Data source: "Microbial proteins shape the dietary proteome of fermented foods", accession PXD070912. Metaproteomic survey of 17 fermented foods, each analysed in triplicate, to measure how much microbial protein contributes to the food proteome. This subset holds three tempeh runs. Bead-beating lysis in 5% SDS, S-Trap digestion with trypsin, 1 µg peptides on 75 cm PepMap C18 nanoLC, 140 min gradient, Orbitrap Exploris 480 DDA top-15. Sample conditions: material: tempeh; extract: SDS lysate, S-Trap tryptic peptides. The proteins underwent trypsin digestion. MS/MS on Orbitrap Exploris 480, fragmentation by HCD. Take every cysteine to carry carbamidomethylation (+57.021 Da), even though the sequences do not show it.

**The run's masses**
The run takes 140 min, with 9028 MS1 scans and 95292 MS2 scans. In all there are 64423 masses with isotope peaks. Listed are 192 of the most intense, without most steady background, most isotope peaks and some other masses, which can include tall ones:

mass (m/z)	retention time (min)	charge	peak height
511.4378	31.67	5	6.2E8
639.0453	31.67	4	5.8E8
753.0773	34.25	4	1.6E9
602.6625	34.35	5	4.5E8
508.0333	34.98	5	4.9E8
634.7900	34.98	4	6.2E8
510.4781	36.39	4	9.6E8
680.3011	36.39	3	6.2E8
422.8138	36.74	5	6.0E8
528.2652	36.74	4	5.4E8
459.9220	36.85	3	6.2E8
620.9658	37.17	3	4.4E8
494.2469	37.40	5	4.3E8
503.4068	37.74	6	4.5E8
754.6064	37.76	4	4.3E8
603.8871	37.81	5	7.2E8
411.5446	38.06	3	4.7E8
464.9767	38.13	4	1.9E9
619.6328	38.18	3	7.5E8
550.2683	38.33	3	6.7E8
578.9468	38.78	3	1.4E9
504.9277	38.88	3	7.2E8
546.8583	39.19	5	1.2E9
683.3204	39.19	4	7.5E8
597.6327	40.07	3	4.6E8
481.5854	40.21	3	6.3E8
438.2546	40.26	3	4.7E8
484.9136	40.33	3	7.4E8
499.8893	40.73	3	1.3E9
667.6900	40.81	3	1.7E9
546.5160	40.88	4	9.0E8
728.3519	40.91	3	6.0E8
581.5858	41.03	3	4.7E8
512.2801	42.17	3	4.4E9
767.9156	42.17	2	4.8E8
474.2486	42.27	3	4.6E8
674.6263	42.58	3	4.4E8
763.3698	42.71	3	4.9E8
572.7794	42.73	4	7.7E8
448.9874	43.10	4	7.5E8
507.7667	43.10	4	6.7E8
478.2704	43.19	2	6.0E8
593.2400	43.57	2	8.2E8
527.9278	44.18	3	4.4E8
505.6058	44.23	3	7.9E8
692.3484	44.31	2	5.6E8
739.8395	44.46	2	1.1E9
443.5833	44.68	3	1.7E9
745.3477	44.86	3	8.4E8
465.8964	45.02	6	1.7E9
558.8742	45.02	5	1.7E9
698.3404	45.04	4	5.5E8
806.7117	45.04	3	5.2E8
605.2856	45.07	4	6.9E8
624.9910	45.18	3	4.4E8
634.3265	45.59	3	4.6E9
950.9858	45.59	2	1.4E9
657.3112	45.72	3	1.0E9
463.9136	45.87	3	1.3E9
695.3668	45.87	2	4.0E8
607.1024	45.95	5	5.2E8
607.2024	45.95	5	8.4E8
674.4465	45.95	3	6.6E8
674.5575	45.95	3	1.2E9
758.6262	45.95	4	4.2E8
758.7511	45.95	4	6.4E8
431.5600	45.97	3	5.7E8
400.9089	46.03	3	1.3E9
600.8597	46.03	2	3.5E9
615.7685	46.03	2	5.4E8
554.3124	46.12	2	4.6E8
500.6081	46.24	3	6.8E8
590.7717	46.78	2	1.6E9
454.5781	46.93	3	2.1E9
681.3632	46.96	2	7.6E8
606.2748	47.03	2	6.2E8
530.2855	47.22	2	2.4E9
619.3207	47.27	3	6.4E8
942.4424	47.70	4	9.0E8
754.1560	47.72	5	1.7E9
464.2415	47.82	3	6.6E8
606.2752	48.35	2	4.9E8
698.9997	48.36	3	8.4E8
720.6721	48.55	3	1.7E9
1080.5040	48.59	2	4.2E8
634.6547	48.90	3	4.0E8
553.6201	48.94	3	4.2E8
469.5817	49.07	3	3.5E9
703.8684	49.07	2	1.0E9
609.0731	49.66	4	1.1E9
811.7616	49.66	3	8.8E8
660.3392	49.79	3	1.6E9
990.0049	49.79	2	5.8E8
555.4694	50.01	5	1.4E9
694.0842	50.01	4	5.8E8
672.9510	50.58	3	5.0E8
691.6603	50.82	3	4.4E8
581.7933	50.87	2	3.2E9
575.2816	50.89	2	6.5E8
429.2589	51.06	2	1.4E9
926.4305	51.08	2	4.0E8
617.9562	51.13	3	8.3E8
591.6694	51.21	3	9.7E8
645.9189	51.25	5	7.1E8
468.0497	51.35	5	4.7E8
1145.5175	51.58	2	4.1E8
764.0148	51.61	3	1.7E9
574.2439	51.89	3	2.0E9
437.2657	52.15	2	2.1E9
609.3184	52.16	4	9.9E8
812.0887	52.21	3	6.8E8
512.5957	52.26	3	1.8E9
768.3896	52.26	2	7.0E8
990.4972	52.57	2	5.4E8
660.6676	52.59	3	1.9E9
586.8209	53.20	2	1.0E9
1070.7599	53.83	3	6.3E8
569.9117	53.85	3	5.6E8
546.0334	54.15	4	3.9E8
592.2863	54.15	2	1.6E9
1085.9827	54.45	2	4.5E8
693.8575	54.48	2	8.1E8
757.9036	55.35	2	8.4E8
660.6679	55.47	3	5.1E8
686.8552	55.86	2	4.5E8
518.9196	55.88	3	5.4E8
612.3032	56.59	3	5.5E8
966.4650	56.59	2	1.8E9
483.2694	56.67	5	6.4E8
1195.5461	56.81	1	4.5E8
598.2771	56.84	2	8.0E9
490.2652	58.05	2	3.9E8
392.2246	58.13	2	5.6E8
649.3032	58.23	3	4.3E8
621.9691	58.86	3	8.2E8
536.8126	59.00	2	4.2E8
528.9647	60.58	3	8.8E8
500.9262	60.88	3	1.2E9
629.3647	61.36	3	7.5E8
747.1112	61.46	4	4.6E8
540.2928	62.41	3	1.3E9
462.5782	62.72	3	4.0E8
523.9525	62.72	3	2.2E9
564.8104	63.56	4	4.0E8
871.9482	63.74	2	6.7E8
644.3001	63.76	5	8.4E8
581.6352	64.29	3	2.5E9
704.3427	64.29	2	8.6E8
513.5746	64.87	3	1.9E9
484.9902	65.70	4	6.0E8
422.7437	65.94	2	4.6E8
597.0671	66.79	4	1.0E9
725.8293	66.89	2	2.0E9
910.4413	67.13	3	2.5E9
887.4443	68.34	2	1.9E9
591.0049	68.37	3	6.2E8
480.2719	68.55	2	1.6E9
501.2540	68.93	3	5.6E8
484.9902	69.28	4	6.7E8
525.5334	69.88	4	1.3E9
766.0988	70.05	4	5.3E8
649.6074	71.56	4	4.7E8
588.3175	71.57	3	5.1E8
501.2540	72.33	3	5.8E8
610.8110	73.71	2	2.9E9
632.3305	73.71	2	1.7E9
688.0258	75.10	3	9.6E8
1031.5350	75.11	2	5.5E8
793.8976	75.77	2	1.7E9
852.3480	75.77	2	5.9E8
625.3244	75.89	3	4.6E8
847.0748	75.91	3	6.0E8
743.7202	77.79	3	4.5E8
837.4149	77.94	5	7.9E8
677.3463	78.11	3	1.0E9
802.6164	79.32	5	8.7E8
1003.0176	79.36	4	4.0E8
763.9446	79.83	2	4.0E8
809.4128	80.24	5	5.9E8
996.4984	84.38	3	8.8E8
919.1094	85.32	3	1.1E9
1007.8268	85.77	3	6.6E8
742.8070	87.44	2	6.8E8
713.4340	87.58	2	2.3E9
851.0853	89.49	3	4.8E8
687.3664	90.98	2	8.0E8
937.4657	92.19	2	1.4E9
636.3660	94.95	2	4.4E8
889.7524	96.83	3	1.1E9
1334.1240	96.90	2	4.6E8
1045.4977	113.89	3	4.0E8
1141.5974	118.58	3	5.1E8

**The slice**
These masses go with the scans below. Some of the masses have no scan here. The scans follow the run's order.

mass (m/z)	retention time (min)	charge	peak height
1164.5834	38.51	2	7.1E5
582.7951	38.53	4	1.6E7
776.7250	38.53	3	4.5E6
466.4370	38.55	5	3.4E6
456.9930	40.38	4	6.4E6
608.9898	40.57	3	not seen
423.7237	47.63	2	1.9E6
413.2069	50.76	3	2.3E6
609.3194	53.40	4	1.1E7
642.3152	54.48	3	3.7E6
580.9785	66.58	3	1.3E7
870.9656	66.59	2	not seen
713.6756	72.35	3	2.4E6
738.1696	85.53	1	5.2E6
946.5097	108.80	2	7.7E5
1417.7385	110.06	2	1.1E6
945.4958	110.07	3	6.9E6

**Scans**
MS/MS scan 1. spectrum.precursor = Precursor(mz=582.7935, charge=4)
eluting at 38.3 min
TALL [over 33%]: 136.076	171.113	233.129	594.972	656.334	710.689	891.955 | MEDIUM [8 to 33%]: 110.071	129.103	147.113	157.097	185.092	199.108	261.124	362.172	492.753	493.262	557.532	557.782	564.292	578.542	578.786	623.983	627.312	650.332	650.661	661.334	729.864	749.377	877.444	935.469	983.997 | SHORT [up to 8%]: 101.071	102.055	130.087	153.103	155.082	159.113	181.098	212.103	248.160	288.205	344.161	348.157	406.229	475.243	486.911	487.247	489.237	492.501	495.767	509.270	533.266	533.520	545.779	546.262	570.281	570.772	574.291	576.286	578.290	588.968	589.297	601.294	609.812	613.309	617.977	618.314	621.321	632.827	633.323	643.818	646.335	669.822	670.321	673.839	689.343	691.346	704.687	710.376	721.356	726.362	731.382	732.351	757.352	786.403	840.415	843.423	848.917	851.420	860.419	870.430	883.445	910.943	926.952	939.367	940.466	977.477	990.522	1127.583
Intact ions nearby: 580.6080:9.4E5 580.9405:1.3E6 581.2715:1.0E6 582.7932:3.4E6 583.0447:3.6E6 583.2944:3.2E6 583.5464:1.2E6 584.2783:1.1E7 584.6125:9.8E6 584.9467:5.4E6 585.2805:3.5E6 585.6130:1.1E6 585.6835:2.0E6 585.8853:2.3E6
Sequences that fit:
- TPYPSPNIHGHHLQQQSSATK [confident, 99%]
Explained peaks: imm. Q = 101.071, imm. H = 110.071, y1-H2O = 129.103, y1-NH3 = 130.087, imm. Y = 136.076, y1 = 147.113, PS-CO internal = 157.097, a2 = 171.113, b2-H2O = 181.098, PS internal = 185.092, b2 = 199.108, PN internal = 212.103, PY-CO internal = 233.129, y2 = 248.160, PY internal = 261.124, b3-H2O = 344.161, YPS internal = 348.157, b3 = 362.172, y4 = 406.229, y13+++ = 486.911, y9-NH3++ = 487.247, y18++++ = 492.501, y18++++ isotope = 492.753, y5 = 493.262, y9++ = 495.767, PSPNI internal = 509.270, y19++++ = 533.266, y19++++ isotope = 533.520, b5 = 546.262, y20++++ = 557.532, y20++++ isotope = 557.782, y10++ = 564.292, parent-H2O++++ = 578.290, parent-NH3++++ = 578.542, y16+++ = 594.972, b11++ = 601.294, y6 = 621.321, y17+++ = 623.983, y11++ = 632.827, y11++ isotope = 633.323, PSPNIH internal = 646.335, y18+++ = 656.334, y12++ = 661.334, b12++ = 669.822, b12++ isotope = 670.321, y19+++ = 710.689, y13-NH3++ = 721.356, b13++ = 726.362, y13++ = 729.864, y7-NH3 = 732.351, y7 = 749.377, b7 = 757.352, y14++ = 786.403, y15++ = 843.423, y8-NH3 = 860.419, b8 = 870.430, y8 = 877.444, y16-NH3++ = 883.445, y16++ = 891.955, y17-NH3++ = 926.952, y17++ = 935.469, y18++ = 983.997, y9 = 990.522, y10 = 1127.583

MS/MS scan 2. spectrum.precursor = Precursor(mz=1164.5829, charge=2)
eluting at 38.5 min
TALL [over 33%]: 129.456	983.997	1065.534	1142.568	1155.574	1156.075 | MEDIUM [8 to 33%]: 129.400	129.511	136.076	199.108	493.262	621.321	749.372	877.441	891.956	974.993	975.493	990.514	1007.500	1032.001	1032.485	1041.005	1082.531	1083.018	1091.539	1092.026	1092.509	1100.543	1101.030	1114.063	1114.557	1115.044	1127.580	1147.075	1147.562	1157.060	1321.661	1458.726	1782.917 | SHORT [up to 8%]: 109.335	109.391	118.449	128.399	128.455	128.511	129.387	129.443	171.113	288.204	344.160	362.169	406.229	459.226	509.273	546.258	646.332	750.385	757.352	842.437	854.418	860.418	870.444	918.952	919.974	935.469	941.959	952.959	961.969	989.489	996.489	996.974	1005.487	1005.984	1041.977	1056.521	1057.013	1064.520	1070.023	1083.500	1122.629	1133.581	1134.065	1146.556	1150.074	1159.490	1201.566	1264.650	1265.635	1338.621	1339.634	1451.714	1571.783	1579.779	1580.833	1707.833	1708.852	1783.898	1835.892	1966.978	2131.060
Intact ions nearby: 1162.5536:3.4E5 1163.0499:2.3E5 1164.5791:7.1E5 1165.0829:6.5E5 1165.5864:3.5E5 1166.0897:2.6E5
Same neutral mass as scan 1, in a different charge state and at about the same time. The peaks in common include scan 1's y6, y7, y8, y9, y10, y16++, y17++ and y18++.
Sequences that fit:
- TPYPSPNIHGHHLQQQSSATK [confident, 99%]
Explained peaks: imm. Y = 136.076, a2 = 171.113, b2 = 199.108, b3-H2O = 344.160, b3 = 362.169, y4 = 406.229, b4 = 459.226, y5 = 493.262, PSPNI internal = 509.273, b5 = 546.258, y6 = 621.321, PSPNIH internal = 646.332, y7 = 749.372, b7 = 757.352, a8 = 842.437, b15++ = 854.418, y8-NH3 = 860.418, b8 = 870.444, y8 = 877.441, y16++ = 891.956, y17++ = 935.469, b17-H2O++ = 952.959, b17++ = 961.969, y18-H2O++ = 974.993, y18-NH3++ = 975.493, y18++ = 983.997, b9-H2O = 989.489, y9 = 990.514, b18-H2O++ = 996.489, b18-NH3++ = 996.974, b18++ = 1005.487, b18++ isotope = 1005.984, b9 = 1007.500, b19-H2O++ = 1032.001, b19-NH3++ = 1032.485, b19++ = 1041.005, y19-H2O++ = 1056.521, y19-NH3++ = 1057.013, b10 = 1064.520, y19++ = 1065.534, b20-H2O++ = 1082.531, b20-NH3++ = 1083.018, b20++ = 1091.539, y20++ = 1114.063, y20++ isotope = 1114.557, y10 = 1127.580, parent-H2O++ = 1155.574, parent-NH3++ = 1156.075, b11 = 1201.566, y11 = 1264.650, y12 = 1321.661, b12 = 1338.621, b12 isotope = 1339.634, b13 = 1451.714, y13 = 1458.726, y14 = 1571.783, b14 = 1579.779, b15 = 1707.833, y16 = 1782.917, b16 = 1835.892, y18 = 1966.978

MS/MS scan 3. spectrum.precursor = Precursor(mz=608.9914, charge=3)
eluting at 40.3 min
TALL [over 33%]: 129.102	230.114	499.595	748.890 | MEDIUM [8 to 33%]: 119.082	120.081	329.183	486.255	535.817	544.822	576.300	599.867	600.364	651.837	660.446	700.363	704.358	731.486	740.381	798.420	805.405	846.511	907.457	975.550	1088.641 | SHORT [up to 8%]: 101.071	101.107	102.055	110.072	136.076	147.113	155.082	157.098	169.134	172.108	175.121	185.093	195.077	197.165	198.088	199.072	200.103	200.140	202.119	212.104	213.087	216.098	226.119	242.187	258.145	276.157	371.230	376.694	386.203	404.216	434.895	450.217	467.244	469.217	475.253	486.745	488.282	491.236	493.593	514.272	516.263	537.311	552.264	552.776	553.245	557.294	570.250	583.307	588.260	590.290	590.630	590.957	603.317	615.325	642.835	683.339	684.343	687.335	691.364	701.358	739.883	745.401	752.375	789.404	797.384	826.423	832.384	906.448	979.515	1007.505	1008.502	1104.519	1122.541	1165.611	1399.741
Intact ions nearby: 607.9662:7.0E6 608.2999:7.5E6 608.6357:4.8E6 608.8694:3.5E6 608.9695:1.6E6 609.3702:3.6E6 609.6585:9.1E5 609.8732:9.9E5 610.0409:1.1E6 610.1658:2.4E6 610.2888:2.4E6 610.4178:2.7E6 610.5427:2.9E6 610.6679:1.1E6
Sequences that fit:
- TQVPPHSVQVHTTTHR [confident, 99%]
Explained peaks: imm. Q = 101.071, imm. H = 110.072, y1 = 175.121, a2 = 202.119, b2-H2O = 212.104, b2-NH3 = 213.087, b2 = 230.114, b3 = 329.183, y6++ = 376.694, y13+++ = 499.595, y4 = 514.272, y10++ = 583.307, parent-NH3+++ = 603.317, y5 = 615.325, y11-H2O++ = 642.835, y11++ = 651.837, y12-H2O++ = 691.364, y12++ = 700.363, y13-H2O++ = 739.883, y13-NH3++ = 740.381, y13++ = 748.890, y6 = 752.375, y14++ = 798.420, y8 = 979.515, y10 = 1165.611, y12 = 1399.741

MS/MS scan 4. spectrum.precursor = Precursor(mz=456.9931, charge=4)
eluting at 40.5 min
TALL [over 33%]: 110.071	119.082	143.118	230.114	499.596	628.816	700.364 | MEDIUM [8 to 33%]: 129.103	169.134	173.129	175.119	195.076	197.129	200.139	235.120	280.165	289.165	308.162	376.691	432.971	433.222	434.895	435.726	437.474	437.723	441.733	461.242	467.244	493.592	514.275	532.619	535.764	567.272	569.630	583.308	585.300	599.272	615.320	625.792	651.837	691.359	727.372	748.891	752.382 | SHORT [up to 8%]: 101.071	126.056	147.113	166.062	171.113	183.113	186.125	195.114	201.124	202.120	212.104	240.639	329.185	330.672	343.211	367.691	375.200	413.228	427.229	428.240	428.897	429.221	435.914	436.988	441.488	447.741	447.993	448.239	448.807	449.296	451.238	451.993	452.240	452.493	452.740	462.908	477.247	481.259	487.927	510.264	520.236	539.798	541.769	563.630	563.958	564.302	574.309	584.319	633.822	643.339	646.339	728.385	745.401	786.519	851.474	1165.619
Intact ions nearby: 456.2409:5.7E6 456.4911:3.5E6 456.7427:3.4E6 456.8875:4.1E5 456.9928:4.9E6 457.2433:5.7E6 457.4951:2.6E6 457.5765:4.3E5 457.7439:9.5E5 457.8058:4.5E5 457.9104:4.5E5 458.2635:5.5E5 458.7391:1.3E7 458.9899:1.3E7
The same neutral mass as scan 3, in a different charge state and at about the same time. Recurring here: that scan's y6, y6++, y10, y10++, y11++, y12++, y13++ and y13+++.
Sequences that fit:
- TQVPPHSVQVHTTTHR [confident, 99%]
Explained peaks: imm. Q = 101.071, imm. H = 110.071, VP-CO internal = 169.134, y1 = 175.119, PP internal = 195.114, VP internal = 197.129, a2 = 202.120, b2-H2O = 212.104, b2 = 230.114, PH internal = 235.120, y5++ = 308.162, b3 = 329.185, b6++ = 330.672, y6-H2O++ = 367.691, y6++ = 376.691, y3 = 413.228, y11+++ = 434.895, parent-H2O++++ = 452.493, parent-NH3++++ = 452.740, y12+++ = 467.244, y8-H2O++ = 481.259, y13+++ = 499.596, y4 = 514.275, y14+++ = 532.619, y9++ = 539.798, y10-H2O++ = 574.309, y10++ = 583.308, y5 = 615.320, y11++ = 651.837, y12-H2O++ = 691.359, y12++ = 700.364, y13++ = 748.891, y6 = 752.382, y10 = 1165.619

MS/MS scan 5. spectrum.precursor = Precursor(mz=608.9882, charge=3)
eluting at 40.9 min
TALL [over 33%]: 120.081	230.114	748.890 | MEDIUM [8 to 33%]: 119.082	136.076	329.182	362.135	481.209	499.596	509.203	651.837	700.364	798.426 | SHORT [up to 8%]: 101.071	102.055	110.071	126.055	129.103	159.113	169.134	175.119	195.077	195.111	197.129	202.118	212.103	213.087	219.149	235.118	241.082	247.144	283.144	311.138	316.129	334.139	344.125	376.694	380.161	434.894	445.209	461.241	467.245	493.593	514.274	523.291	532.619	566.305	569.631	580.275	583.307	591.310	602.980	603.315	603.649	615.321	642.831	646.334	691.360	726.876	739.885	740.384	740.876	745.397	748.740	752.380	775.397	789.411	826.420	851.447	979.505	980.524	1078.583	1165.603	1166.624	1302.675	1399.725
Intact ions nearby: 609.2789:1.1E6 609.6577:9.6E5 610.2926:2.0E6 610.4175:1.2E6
Same neutral mass as scan 4, at another charge and at about the same time. Shared peaks include that scan's y6++, y10, y10++, y11++, y12++, y13++, y13+++ and y14+++.
Sequences that fit:
- TQVPPHSVQVHTTTHR [confident, 99%]
Explained peaks: imm. Q = 101.071, imm. H = 110.071, VP-CO internal = 169.134, y1 = 175.119, PP internal = 195.111, VP internal = 197.129, a2 = 202.118, b2-H2O = 212.103, b2-NH3 = 213.087, b2 = 230.114, PH internal = 235.118, b3 = 329.182, y6++ = 376.694, y13+++ = 499.596, y4 = 514.274, b5 = 523.291, y14+++ = 532.619, y10++ = 583.307, parent-H2O+++ = 602.980, parent-NH3+++ = 603.315, parent-NH3+++ isotope = 603.649, y5 = 615.321, y11-H2O++ = 642.831, PPHSVQ internal = 646.334, y11++ = 651.837, y12-H2O++ = 691.360, y12++ = 700.364, y13-H2O++ = 739.885, y13-NH3++ = 740.384, y13++ = 748.890, y6 = 752.380, y14++ = 798.426, y7 = 851.447, y8 = 979.505, y9 = 1078.583, y10 = 1165.603, y11 = 1302.675, y12 = 1399.725

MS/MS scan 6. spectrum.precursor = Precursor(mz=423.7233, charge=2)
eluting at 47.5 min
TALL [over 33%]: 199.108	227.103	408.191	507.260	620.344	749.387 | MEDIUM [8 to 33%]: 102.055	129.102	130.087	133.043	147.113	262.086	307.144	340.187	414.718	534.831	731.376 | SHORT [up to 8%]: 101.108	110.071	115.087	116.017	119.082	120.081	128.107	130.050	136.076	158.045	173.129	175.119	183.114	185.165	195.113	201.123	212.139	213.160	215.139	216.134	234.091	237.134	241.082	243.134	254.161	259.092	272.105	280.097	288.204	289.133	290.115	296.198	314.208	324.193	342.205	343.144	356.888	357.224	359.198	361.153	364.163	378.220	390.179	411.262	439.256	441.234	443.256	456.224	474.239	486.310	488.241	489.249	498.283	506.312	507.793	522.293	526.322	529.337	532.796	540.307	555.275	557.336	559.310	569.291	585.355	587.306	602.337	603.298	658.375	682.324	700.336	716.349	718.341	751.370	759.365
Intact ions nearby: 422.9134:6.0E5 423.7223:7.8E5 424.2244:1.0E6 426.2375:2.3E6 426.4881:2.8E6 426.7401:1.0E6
Sequences that fit:
- PELVTCK [confident, 99%]
Explained peaks: imm. K = 101.108, imm. E = 102.055, y1-H2O = 129.102, y1-NH3 = 130.087, imm. C(cam) = 133.043, y1 = 147.113, VT-CO internal = 173.129, VT-H2O internal = 183.114, LV-CO internal = 185.165, a2 = 199.108, VT internal = 201.123, LV internal = 213.160, EL-CO internal = 215.139, b2 = 227.103, TC-CO internal = 234.091, EL internal = 243.134, TC internal = 262.086, y2-H2O = 289.133, y2-NH3 = 290.115, LVT-H2O internal = 296.198, y2 = 307.144, LVT internal = 314.208, ELV-H2O internal = 324.193, b3 = 340.187, ELV internal = 342.205, VTC-H2O internal = 343.144, VTC internal = 361.153, y3-H2O = 390.179, y3 = 408.191, a4 = 411.262, parent-H2O++ = 414.718, b4 = 439.256, LVTC internal = 474.239, y4-H2O = 489.249, y4 = 507.260, b5-H2O = 522.293, b5 = 540.307, y5-H2O = 602.337, y5 = 620.344, b6-H2O = 682.324, b6 = 700.336, y6-H2O = 731.376, y6 = 749.387

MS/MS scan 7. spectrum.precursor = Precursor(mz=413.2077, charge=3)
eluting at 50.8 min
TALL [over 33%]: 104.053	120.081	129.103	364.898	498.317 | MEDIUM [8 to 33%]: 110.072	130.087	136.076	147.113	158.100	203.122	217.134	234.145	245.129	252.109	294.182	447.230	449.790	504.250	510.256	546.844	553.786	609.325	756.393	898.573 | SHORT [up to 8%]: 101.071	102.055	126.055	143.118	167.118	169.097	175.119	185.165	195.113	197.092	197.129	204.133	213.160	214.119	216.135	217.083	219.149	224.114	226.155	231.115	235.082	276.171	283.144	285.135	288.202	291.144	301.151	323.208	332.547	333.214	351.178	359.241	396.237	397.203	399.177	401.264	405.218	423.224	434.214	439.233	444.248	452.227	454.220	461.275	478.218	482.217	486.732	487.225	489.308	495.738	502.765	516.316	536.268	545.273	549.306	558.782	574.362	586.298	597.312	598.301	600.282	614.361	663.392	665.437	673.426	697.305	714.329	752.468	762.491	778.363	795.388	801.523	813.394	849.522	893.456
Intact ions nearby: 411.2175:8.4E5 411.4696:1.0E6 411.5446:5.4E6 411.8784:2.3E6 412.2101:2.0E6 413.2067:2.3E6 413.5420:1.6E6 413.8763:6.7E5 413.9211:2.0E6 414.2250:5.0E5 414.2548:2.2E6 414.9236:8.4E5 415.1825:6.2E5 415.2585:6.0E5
Sequences that fit:
- MVNHFVSEFK [confident, 99%]
Explained peaks: imm. E = 102.055, imm. M = 104.053, imm. H = 110.072, imm. F = 120.081, y1-H2O = 129.103, y1-NH3 = 130.087, y1 = 147.113, a2 = 203.122, VN internal = 214.119, SE internal = 217.083, NH-CO internal = 224.114, b2 = 231.115, NH internal = 252.109, y2-H2O = 276.171, HF internal = 285.135, y2 = 294.182, VNH internal = 351.178, NHF internal = 399.177, y3-H2O = 405.218, y3 = 423.224, y7++ = 447.230, a4 = 454.220, b4 = 482.217, y8-NH3++ = 495.738, y8++ = 504.250, y4 = 510.256, y9-NH3++ = 545.273, y9++ = 553.786, y5 = 609.325, y6 = 756.393, y7 = 893.456
Probably mixed in: FPPPKVIQVSK, 3+, precursor 413.92. Ions: y2 = 234.145, b2 = 245.129, y3 = 333.214, b4 = 439.233, y4 = 461.275, y6 = 673.426, y7 = 801.523, y8 = 898.573

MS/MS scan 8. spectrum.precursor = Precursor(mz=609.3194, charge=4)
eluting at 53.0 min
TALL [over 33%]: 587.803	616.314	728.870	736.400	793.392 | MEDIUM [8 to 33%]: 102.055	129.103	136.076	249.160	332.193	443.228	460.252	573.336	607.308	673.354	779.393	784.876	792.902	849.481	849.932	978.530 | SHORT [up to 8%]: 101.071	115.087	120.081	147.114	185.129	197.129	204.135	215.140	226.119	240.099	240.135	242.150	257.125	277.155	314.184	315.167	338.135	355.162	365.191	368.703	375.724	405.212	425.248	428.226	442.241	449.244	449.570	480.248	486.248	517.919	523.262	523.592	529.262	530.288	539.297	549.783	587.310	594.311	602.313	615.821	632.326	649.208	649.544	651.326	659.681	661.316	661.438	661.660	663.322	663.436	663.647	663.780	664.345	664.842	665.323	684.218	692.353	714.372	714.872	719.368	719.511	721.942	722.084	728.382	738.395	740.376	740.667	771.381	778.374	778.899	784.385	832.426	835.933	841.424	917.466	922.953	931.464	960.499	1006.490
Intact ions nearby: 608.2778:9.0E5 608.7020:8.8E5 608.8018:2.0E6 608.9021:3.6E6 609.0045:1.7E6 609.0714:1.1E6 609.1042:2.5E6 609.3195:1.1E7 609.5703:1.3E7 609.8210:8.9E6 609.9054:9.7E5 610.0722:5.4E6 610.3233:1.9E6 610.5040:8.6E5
Sequences that fit:
- NALRRPSYTNGPQEIYIQQGK picked at isotope +1 [fairly confident, 90%]
Explained peaks: imm. Q = 101.071, imm. E = 102.055, y1-H2O = 129.103, imm. Y = 136.076, y1 = 147.114, y2 = 204.135, y3-H2O = 314.184, y3-NH3 = 315.167, y3 = 332.193, PQE internal = 355.162, y6++ = 368.703, YIQ internal = 405.212, y7++ = 425.248, y4-H2O = 442.241, b12+++ = 443.228, y4 = 460.252, b9++ = 530.288, y5 = 573.336, b10++ = 587.310, y10++ = 602.313, b11-NH3++ = 607.308, b11++ = 615.821, b12++ = 664.345, b12++ isotope = 664.842, y6-NH3 = 719.368, b13++ = 728.382, y6 = 736.400, b14-NH3++ = 784.385, b14++ = 792.902, y7 = 849.481, y8 = 978.530

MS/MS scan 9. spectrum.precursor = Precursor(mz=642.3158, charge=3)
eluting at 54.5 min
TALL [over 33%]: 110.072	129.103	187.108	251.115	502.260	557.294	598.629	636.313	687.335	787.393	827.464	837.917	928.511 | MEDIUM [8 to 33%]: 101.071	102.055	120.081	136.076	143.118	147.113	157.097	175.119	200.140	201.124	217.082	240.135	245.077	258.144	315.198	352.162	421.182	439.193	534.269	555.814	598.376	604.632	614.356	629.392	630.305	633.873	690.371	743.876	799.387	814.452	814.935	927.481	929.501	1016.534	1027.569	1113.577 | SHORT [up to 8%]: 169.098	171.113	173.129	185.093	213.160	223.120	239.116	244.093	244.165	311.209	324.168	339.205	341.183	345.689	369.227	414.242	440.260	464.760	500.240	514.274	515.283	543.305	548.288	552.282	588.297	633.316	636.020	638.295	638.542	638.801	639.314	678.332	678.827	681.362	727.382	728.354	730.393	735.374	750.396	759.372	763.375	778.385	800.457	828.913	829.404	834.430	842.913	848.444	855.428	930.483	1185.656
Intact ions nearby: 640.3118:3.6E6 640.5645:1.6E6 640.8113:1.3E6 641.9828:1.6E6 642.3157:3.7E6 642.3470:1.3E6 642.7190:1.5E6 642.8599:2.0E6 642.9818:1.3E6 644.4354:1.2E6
Sequences that fit:
- [+42.0106]-AHTSLPSADAGMDAVQRR [fairly confident, 90%]
Explained peaks: imm. Q = 101.071, imm. H = 110.072, AV-CO internal = 143.118, PS-CO internal = 157.097, AV internal = 171.113, SL-CO internal = 173.129, y1 = 175.119, PS internal = 185.093, SL internal = 201.124, a2 = 223.120, HT internal = 239.116, DAG internal = 244.093, b2 = 251.115, y5++ = 315.198, a3 = 324.168, b3 = 352.162, b4-H2O = 421.182, b4 = 439.193, y9++ = 502.260, b5-H2O = 534.269, b5 = 552.282, y17+++ = 604.632, y5 = 629.392, parent-H2O+++ = 636.313, y13-H2O++ = 678.332, y13-NH3++ = 678.827, y13++ = 687.335, y6-NH3 = 727.382, y14++ = 743.876, y15-H2O++ = 778.385, y15++ = 787.393, y16-H2O++ = 828.913, y16-NH3++ = 829.404, y16++ = 837.917

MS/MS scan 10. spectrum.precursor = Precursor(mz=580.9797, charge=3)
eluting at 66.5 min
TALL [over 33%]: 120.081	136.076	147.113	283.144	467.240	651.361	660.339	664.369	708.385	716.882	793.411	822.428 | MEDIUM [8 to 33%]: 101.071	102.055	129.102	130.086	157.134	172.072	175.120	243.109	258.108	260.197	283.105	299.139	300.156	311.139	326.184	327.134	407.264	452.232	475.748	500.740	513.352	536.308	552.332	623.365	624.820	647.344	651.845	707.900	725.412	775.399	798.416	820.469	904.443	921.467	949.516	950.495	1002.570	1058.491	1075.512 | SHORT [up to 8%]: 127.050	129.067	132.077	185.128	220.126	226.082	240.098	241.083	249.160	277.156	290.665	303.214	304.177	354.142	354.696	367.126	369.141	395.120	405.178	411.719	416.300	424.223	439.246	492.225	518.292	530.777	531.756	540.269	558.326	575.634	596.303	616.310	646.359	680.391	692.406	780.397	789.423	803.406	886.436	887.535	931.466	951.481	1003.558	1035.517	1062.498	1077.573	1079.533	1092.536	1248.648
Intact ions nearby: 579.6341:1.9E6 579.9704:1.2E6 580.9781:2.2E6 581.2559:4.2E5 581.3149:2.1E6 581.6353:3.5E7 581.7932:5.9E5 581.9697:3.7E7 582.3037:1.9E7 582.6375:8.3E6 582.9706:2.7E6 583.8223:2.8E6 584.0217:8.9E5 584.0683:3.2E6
Sequences that fit:
- YYIGEIDSSTVPLKR [confident, 99%]
Explained peaks: imm. E = 102.055, imm. Y = 136.076, y1 = 175.120, a2 = 299.139, y2 = 303.214, b2 = 327.134, y3 = 416.300, y4 = 513.352, y10++ = 558.326, y12++ = 651.361, y13++ = 707.900, b14-NH3++ = 775.399, y14++ = 789.423, y8 = 887.535, y9 = 1002.570
Probably mixed in: RFYLAGNQEQEFLK, 3+, precursor 581.63. Ions: y1 = 147.113, y2 = 260.197, b2 = 304.177, y3 = 407.264, b3 = 467.240, y4 = 536.308, y5 = 664.369, b6 = 708.385, y6 = 793.411, b7 = 822.428, y7 = 921.467, y8 = 1035.517, b9 = 1079.533, y9 = 1092.536

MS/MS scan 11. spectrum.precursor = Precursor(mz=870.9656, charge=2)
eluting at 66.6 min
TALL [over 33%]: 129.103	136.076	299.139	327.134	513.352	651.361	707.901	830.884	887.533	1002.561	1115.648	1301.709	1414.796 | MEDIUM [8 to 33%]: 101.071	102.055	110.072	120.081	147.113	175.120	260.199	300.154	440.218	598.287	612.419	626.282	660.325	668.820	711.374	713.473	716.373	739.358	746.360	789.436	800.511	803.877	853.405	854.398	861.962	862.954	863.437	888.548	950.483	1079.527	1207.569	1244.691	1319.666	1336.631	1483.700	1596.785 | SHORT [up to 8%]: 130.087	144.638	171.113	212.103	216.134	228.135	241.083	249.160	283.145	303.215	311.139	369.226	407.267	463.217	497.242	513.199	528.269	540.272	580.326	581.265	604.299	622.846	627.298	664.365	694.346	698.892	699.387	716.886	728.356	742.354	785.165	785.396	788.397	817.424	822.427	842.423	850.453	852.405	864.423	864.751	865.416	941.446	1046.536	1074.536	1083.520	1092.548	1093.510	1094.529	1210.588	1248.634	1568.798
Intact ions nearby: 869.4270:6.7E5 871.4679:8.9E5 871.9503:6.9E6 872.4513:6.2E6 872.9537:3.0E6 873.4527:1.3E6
Same neutral mass as scan 10, at another charge and at about the same time. The peaks in common include that scan's y1, y2, y4, y8, y9, y12++, y13++ and y14++.
Sequences that fit:
- YYIGEIDSSTVPLKR [confident, 99%]
Explained peaks: imm. E = 102.055, imm. Y = 136.076, IG internal = 171.113, y1 = 175.120, a2 = 299.139, IGE internal = 300.154, y2 = 303.215, b2 = 327.134, b3 = 440.218, YIGE internal = 463.217, b4 = 497.242, y4 = 513.352, a5 = 598.287, y5 = 612.419, y11++ = 622.846, b5 = 626.282, y12++ = 651.361, y13-H2O++ = 698.892, y13-NH3++ = 699.387, y13++ = 707.901, a6 = 711.374, y6 = 713.473, b6 = 739.358, y14++ = 789.436, y7 = 800.511, b7 = 854.398, parent-H2O++ = 861.962, y8 = 887.533, y9 = 1002.561, y10 = 1115.648, y11 = 1244.691, y12 = 1301.709, y13 = 1414.796
Probably mixed in: RFYLAGNQEQEFLK, 2+, precursor 871.94. Ions: y1 = 147.113, y2 = 260.199, y3 = 407.267, b4 = 580.326, y5 = 664.365, b7 = 822.427, b8 = 950.483, b9 = 1079.527, b11 = 1336.631, b12 = 1483.700, b13 = 1596.785

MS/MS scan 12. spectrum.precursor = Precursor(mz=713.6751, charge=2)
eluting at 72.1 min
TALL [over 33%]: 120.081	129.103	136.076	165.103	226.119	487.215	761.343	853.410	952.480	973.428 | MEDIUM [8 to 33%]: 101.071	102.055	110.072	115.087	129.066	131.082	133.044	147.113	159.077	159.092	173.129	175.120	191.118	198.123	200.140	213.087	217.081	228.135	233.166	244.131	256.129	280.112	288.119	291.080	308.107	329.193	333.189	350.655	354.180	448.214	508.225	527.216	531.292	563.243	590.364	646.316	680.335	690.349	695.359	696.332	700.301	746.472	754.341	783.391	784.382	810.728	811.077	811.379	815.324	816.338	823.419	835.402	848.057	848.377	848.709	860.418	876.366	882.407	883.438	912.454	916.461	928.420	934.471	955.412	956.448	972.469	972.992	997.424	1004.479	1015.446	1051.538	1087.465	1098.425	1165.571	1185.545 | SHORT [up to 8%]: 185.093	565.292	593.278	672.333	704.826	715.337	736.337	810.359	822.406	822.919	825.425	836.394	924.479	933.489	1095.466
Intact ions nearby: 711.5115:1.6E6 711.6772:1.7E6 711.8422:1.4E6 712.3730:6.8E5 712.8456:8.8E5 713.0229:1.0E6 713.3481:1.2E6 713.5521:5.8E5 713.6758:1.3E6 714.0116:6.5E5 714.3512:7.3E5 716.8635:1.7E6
Sequences that fit: unknown

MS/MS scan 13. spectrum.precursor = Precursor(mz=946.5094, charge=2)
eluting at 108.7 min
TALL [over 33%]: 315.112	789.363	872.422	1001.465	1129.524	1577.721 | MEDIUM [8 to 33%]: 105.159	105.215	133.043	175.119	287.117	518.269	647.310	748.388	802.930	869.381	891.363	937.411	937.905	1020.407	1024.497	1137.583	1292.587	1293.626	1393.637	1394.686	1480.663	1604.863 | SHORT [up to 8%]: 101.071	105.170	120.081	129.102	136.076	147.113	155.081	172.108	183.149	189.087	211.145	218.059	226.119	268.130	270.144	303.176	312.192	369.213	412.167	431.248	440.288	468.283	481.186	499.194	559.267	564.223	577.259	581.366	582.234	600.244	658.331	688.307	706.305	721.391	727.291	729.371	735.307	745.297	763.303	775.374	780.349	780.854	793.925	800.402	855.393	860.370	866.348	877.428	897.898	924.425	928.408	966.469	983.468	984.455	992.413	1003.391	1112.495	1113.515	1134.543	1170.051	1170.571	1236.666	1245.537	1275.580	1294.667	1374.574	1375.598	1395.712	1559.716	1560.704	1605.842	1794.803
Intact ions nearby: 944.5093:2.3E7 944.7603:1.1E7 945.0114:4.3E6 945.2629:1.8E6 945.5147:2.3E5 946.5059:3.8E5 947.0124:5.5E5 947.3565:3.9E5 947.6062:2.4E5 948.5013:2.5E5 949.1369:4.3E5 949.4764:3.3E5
Sequences that fit:
- STVPLTGVIFEPFEEVK [leaning, 75%]
Explained peaks: imm. F = 120.081, y1-H2O = 129.102, y1 = 147.113, b2 = 189.087, b3-H2O = 270.144, y6 = 748.388, y14-H2O++ = 793.925, y14++ = 802.930, y7 = 877.428, y8 = 1024.497, y9 = 1137.583, y10 = 1236.666, y14 = 1604.863

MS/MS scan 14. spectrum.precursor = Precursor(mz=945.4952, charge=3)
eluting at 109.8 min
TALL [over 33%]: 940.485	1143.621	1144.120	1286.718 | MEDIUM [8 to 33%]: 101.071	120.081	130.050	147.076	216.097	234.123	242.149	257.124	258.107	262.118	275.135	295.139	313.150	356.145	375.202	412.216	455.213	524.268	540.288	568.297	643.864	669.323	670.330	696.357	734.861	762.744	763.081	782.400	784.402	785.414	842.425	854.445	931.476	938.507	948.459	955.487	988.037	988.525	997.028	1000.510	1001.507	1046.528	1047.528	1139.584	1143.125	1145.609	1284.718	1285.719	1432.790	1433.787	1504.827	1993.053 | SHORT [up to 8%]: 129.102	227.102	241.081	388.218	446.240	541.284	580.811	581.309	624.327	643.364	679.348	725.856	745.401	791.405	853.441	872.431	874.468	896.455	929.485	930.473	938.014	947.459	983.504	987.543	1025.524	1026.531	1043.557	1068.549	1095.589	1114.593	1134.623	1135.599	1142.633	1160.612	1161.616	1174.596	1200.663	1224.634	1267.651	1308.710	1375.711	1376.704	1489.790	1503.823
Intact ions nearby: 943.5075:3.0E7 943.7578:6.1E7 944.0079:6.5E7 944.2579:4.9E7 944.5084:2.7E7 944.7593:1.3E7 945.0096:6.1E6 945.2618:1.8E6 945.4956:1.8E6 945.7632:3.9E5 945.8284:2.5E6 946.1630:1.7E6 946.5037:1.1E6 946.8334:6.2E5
Sequences that fit:
- TNDRPSIGNLAGANSLLNALPEEVIQQ [confident, 99%]
Explained peaks: imm. Q = 101.071, y1-NH3 = 130.050, y1 = 147.076, b2 = 216.097, LAG internal = 242.149, y2-H2O = 257.124, y2-NH3 = 258.107, y2 = 275.135, PEE internal = 356.145, y3 = 388.218, PEEV internal = 455.213, PEEVI internal = 568.297, PEEVIQ internal = 696.357, b15-H2O++ = 725.856, b15++ = 734.861, b16-H2O++ = 782.400, b7 = 784.402, b16++ = 791.405, y7 = 842.425, b18-NH3++ = 896.455, b19-H2O++ = 931.476, b19++ = 940.485, b20-H2O++ = 988.037, b20-NH3++ = 988.525, b20++ = 997.028, y9 = 1026.531, b10 = 1068.549, b11 = 1139.584, b23++ = 1174.596, b13 = 1267.651, b20 = 1993.053

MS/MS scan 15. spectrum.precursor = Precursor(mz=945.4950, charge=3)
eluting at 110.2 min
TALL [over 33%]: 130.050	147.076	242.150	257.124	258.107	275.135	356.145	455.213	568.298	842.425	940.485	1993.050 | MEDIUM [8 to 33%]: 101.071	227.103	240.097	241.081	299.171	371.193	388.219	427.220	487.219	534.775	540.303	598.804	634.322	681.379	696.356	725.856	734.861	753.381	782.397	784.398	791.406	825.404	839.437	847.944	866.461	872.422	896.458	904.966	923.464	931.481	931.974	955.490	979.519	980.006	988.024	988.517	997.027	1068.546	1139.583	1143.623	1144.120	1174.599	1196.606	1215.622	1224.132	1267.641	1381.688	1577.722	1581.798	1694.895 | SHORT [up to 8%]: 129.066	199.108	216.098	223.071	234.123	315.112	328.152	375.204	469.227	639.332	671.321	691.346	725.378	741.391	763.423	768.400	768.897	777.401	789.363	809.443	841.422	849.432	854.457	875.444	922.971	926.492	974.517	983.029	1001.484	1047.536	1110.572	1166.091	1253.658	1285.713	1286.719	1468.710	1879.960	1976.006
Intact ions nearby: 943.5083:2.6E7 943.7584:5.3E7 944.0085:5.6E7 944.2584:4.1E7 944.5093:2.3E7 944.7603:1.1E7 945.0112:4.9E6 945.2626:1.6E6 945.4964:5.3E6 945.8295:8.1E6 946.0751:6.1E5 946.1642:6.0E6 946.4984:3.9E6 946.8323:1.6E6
Same precursor as scan 14 and at about the same time. Shared peaks include scan 14's b19++, b20, b20++, b23++, y1, y2, y3 and y7.
Sequences that fit:
- TNDRPSIGNLAGANSLLNALPEEVIQQ [confident, 99%]
Explained peaks: imm. Q = 101.071, y1-H2O = 129.066, y1-NH3 = 130.050, y1 = 147.076, PE-CO internal = 199.108, b2 = 216.098, PE internal = 227.103, IQ internal = 242.150, y2-H2O = 257.124, y2-NH3 = 258.107, y2 = 275.135, NLA internal = 299.171, PEE internal = 356.145, y3-NH3 = 371.193, y3 = 388.219, PEEV internal = 455.213, b9-H2O++ = 469.227, b10++ = 534.775, PEEVI internal = 568.298, b12++ = 598.804, b13++ = 634.322, b14++ = 691.346, PEEVIQ internal = 696.356, b15-H2O++ = 725.856, b15++ = 734.861, b16-H2O++ = 782.397, b7 = 784.398, b16++ = 791.406, y7-NH3 = 825.404, b17-NH3++ = 839.437, b8 = 841.422, y7 = 842.425, b17++ = 847.944, b18-NH3++ = 896.458, b18++ = 904.966, b19-H2O++ = 931.481, b19-NH3++ = 931.974, b19++ = 940.485, b20-H2O++ = 988.024, b20-NH3++ = 988.517, b20++ = 997.027, b10 = 1068.546, b11 = 1139.583, b23-NH3++ = 1166.091, b23++ = 1174.599, b12 = 1196.606, b24-NH3++ = 1215.622, b24++ = 1224.132, b13 = 1267.641, b14 = 1381.688, b15 = 1468.710, b16 = 1581.798, b17 = 1694.895, b19 = 1879.960, b20-NH3 = 1976.006, b20 = 1993.050

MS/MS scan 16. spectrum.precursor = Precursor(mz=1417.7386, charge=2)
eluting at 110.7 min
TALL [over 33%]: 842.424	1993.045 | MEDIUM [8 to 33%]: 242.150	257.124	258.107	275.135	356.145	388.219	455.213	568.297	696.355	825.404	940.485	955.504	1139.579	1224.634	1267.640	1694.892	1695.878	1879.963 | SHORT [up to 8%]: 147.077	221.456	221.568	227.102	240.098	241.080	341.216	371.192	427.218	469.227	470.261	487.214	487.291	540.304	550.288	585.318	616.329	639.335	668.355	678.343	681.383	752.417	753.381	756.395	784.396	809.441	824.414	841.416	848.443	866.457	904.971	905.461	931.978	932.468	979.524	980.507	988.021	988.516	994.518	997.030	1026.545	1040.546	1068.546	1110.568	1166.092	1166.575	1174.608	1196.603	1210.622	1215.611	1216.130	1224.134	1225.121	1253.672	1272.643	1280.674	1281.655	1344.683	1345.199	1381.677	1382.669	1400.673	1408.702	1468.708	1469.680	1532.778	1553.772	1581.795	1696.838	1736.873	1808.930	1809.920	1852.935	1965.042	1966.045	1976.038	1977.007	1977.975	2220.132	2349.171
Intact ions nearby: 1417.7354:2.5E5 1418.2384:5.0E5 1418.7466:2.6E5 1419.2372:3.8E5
Same neutral mass as scan 15, in a different charge state. Recurring here: scan 15's b20, b20++, b23++, b24++, y1, y2, y3 and y7.
Sequences that fit:
- TNDRPSIGNLAGANSLLNALPEEVIQQ [confident, 99%]
Explained peaks: y1 = 147.077, PE internal = 227.102, IQ internal = 242.150, y2-H2O = 257.124, y2-NH3 = 258.107, y2 = 275.135, LLN internal = 341.216, PEE internal = 356.145, y3-NH3 = 371.192, y3 = 388.219, PEEV internal = 455.213, LPEE internal = 469.227, y4-NH3 = 470.261, y4 = 487.291, PEEVI internal = 568.297, y5 = 616.329, PEEVIQ internal = 696.355, a7 = 756.395, b7 = 784.396, y7-H2O = 824.414, y7-NH3 = 825.404, b8 = 841.416, y7 = 842.424, b18++ = 904.971, b19-NH3++ = 931.978, b19++ = 940.485, y8 = 955.504, b20-H2O++ = 988.021, b20-NH3++ = 988.516, b20++ = 997.030, y9 = 1026.545, a10 = 1040.546, b10 = 1068.546, b11 = 1139.579, b23-NH3++ = 1166.092, b23++ = 1174.608, b12 = 1196.603, b24-NH3++ = 1215.611, b24++ = 1224.134, b24++ isotope = 1224.634, y11 = 1253.672, b13 = 1267.640, b25++ = 1280.674, b14 = 1381.677, b14 isotope = 1382.669, b15 = 1468.708, b16 = 1581.795, b17 = 1694.892, y16 = 1695.878, b18 = 1808.930, b18 isotope = 1809.920, b19 = 1879.963, a20 = 1965.042, a20 isotope = 1966.045, b20-NH3 = 1976.038, y19-NH3 = 1977.007, b20 = 1993.045

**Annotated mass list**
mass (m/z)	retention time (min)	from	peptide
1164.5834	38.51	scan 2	TPYPSPNIHGHHLQQQSSATK
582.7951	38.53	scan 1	TPYPSPNIHGHHLQQQSSATK
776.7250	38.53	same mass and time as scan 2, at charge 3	TPYPSPNIHGHHLQQQSSATK
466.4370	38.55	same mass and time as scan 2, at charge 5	TPYPSPNIHGHHLQQQSSATK
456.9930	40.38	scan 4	TQVPPHSVQVHTTTHR
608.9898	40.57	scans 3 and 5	TQVPPHSVQVHTTTHR
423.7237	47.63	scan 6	PELVTCK
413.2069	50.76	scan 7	MVNHFVSEFK
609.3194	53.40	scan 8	NALRRPSYTNGPQEIYIQQGK picked at isotope +1
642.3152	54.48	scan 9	[+42.0106]-AHTSLPSADAGMDAVQRR
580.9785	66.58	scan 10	YYIGEIDSSTVPLKR
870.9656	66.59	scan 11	YYIGEIDSSTVPLKR
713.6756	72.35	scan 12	unknown
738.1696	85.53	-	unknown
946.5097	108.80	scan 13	STVPLTGVIFEPFEEVK (uncertain)
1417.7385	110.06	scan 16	TNDRPSIGNLAGANSLLNALPEEVIQQ
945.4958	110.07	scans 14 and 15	TNDRPSIGNLAGANSLLNALPEEVIQQ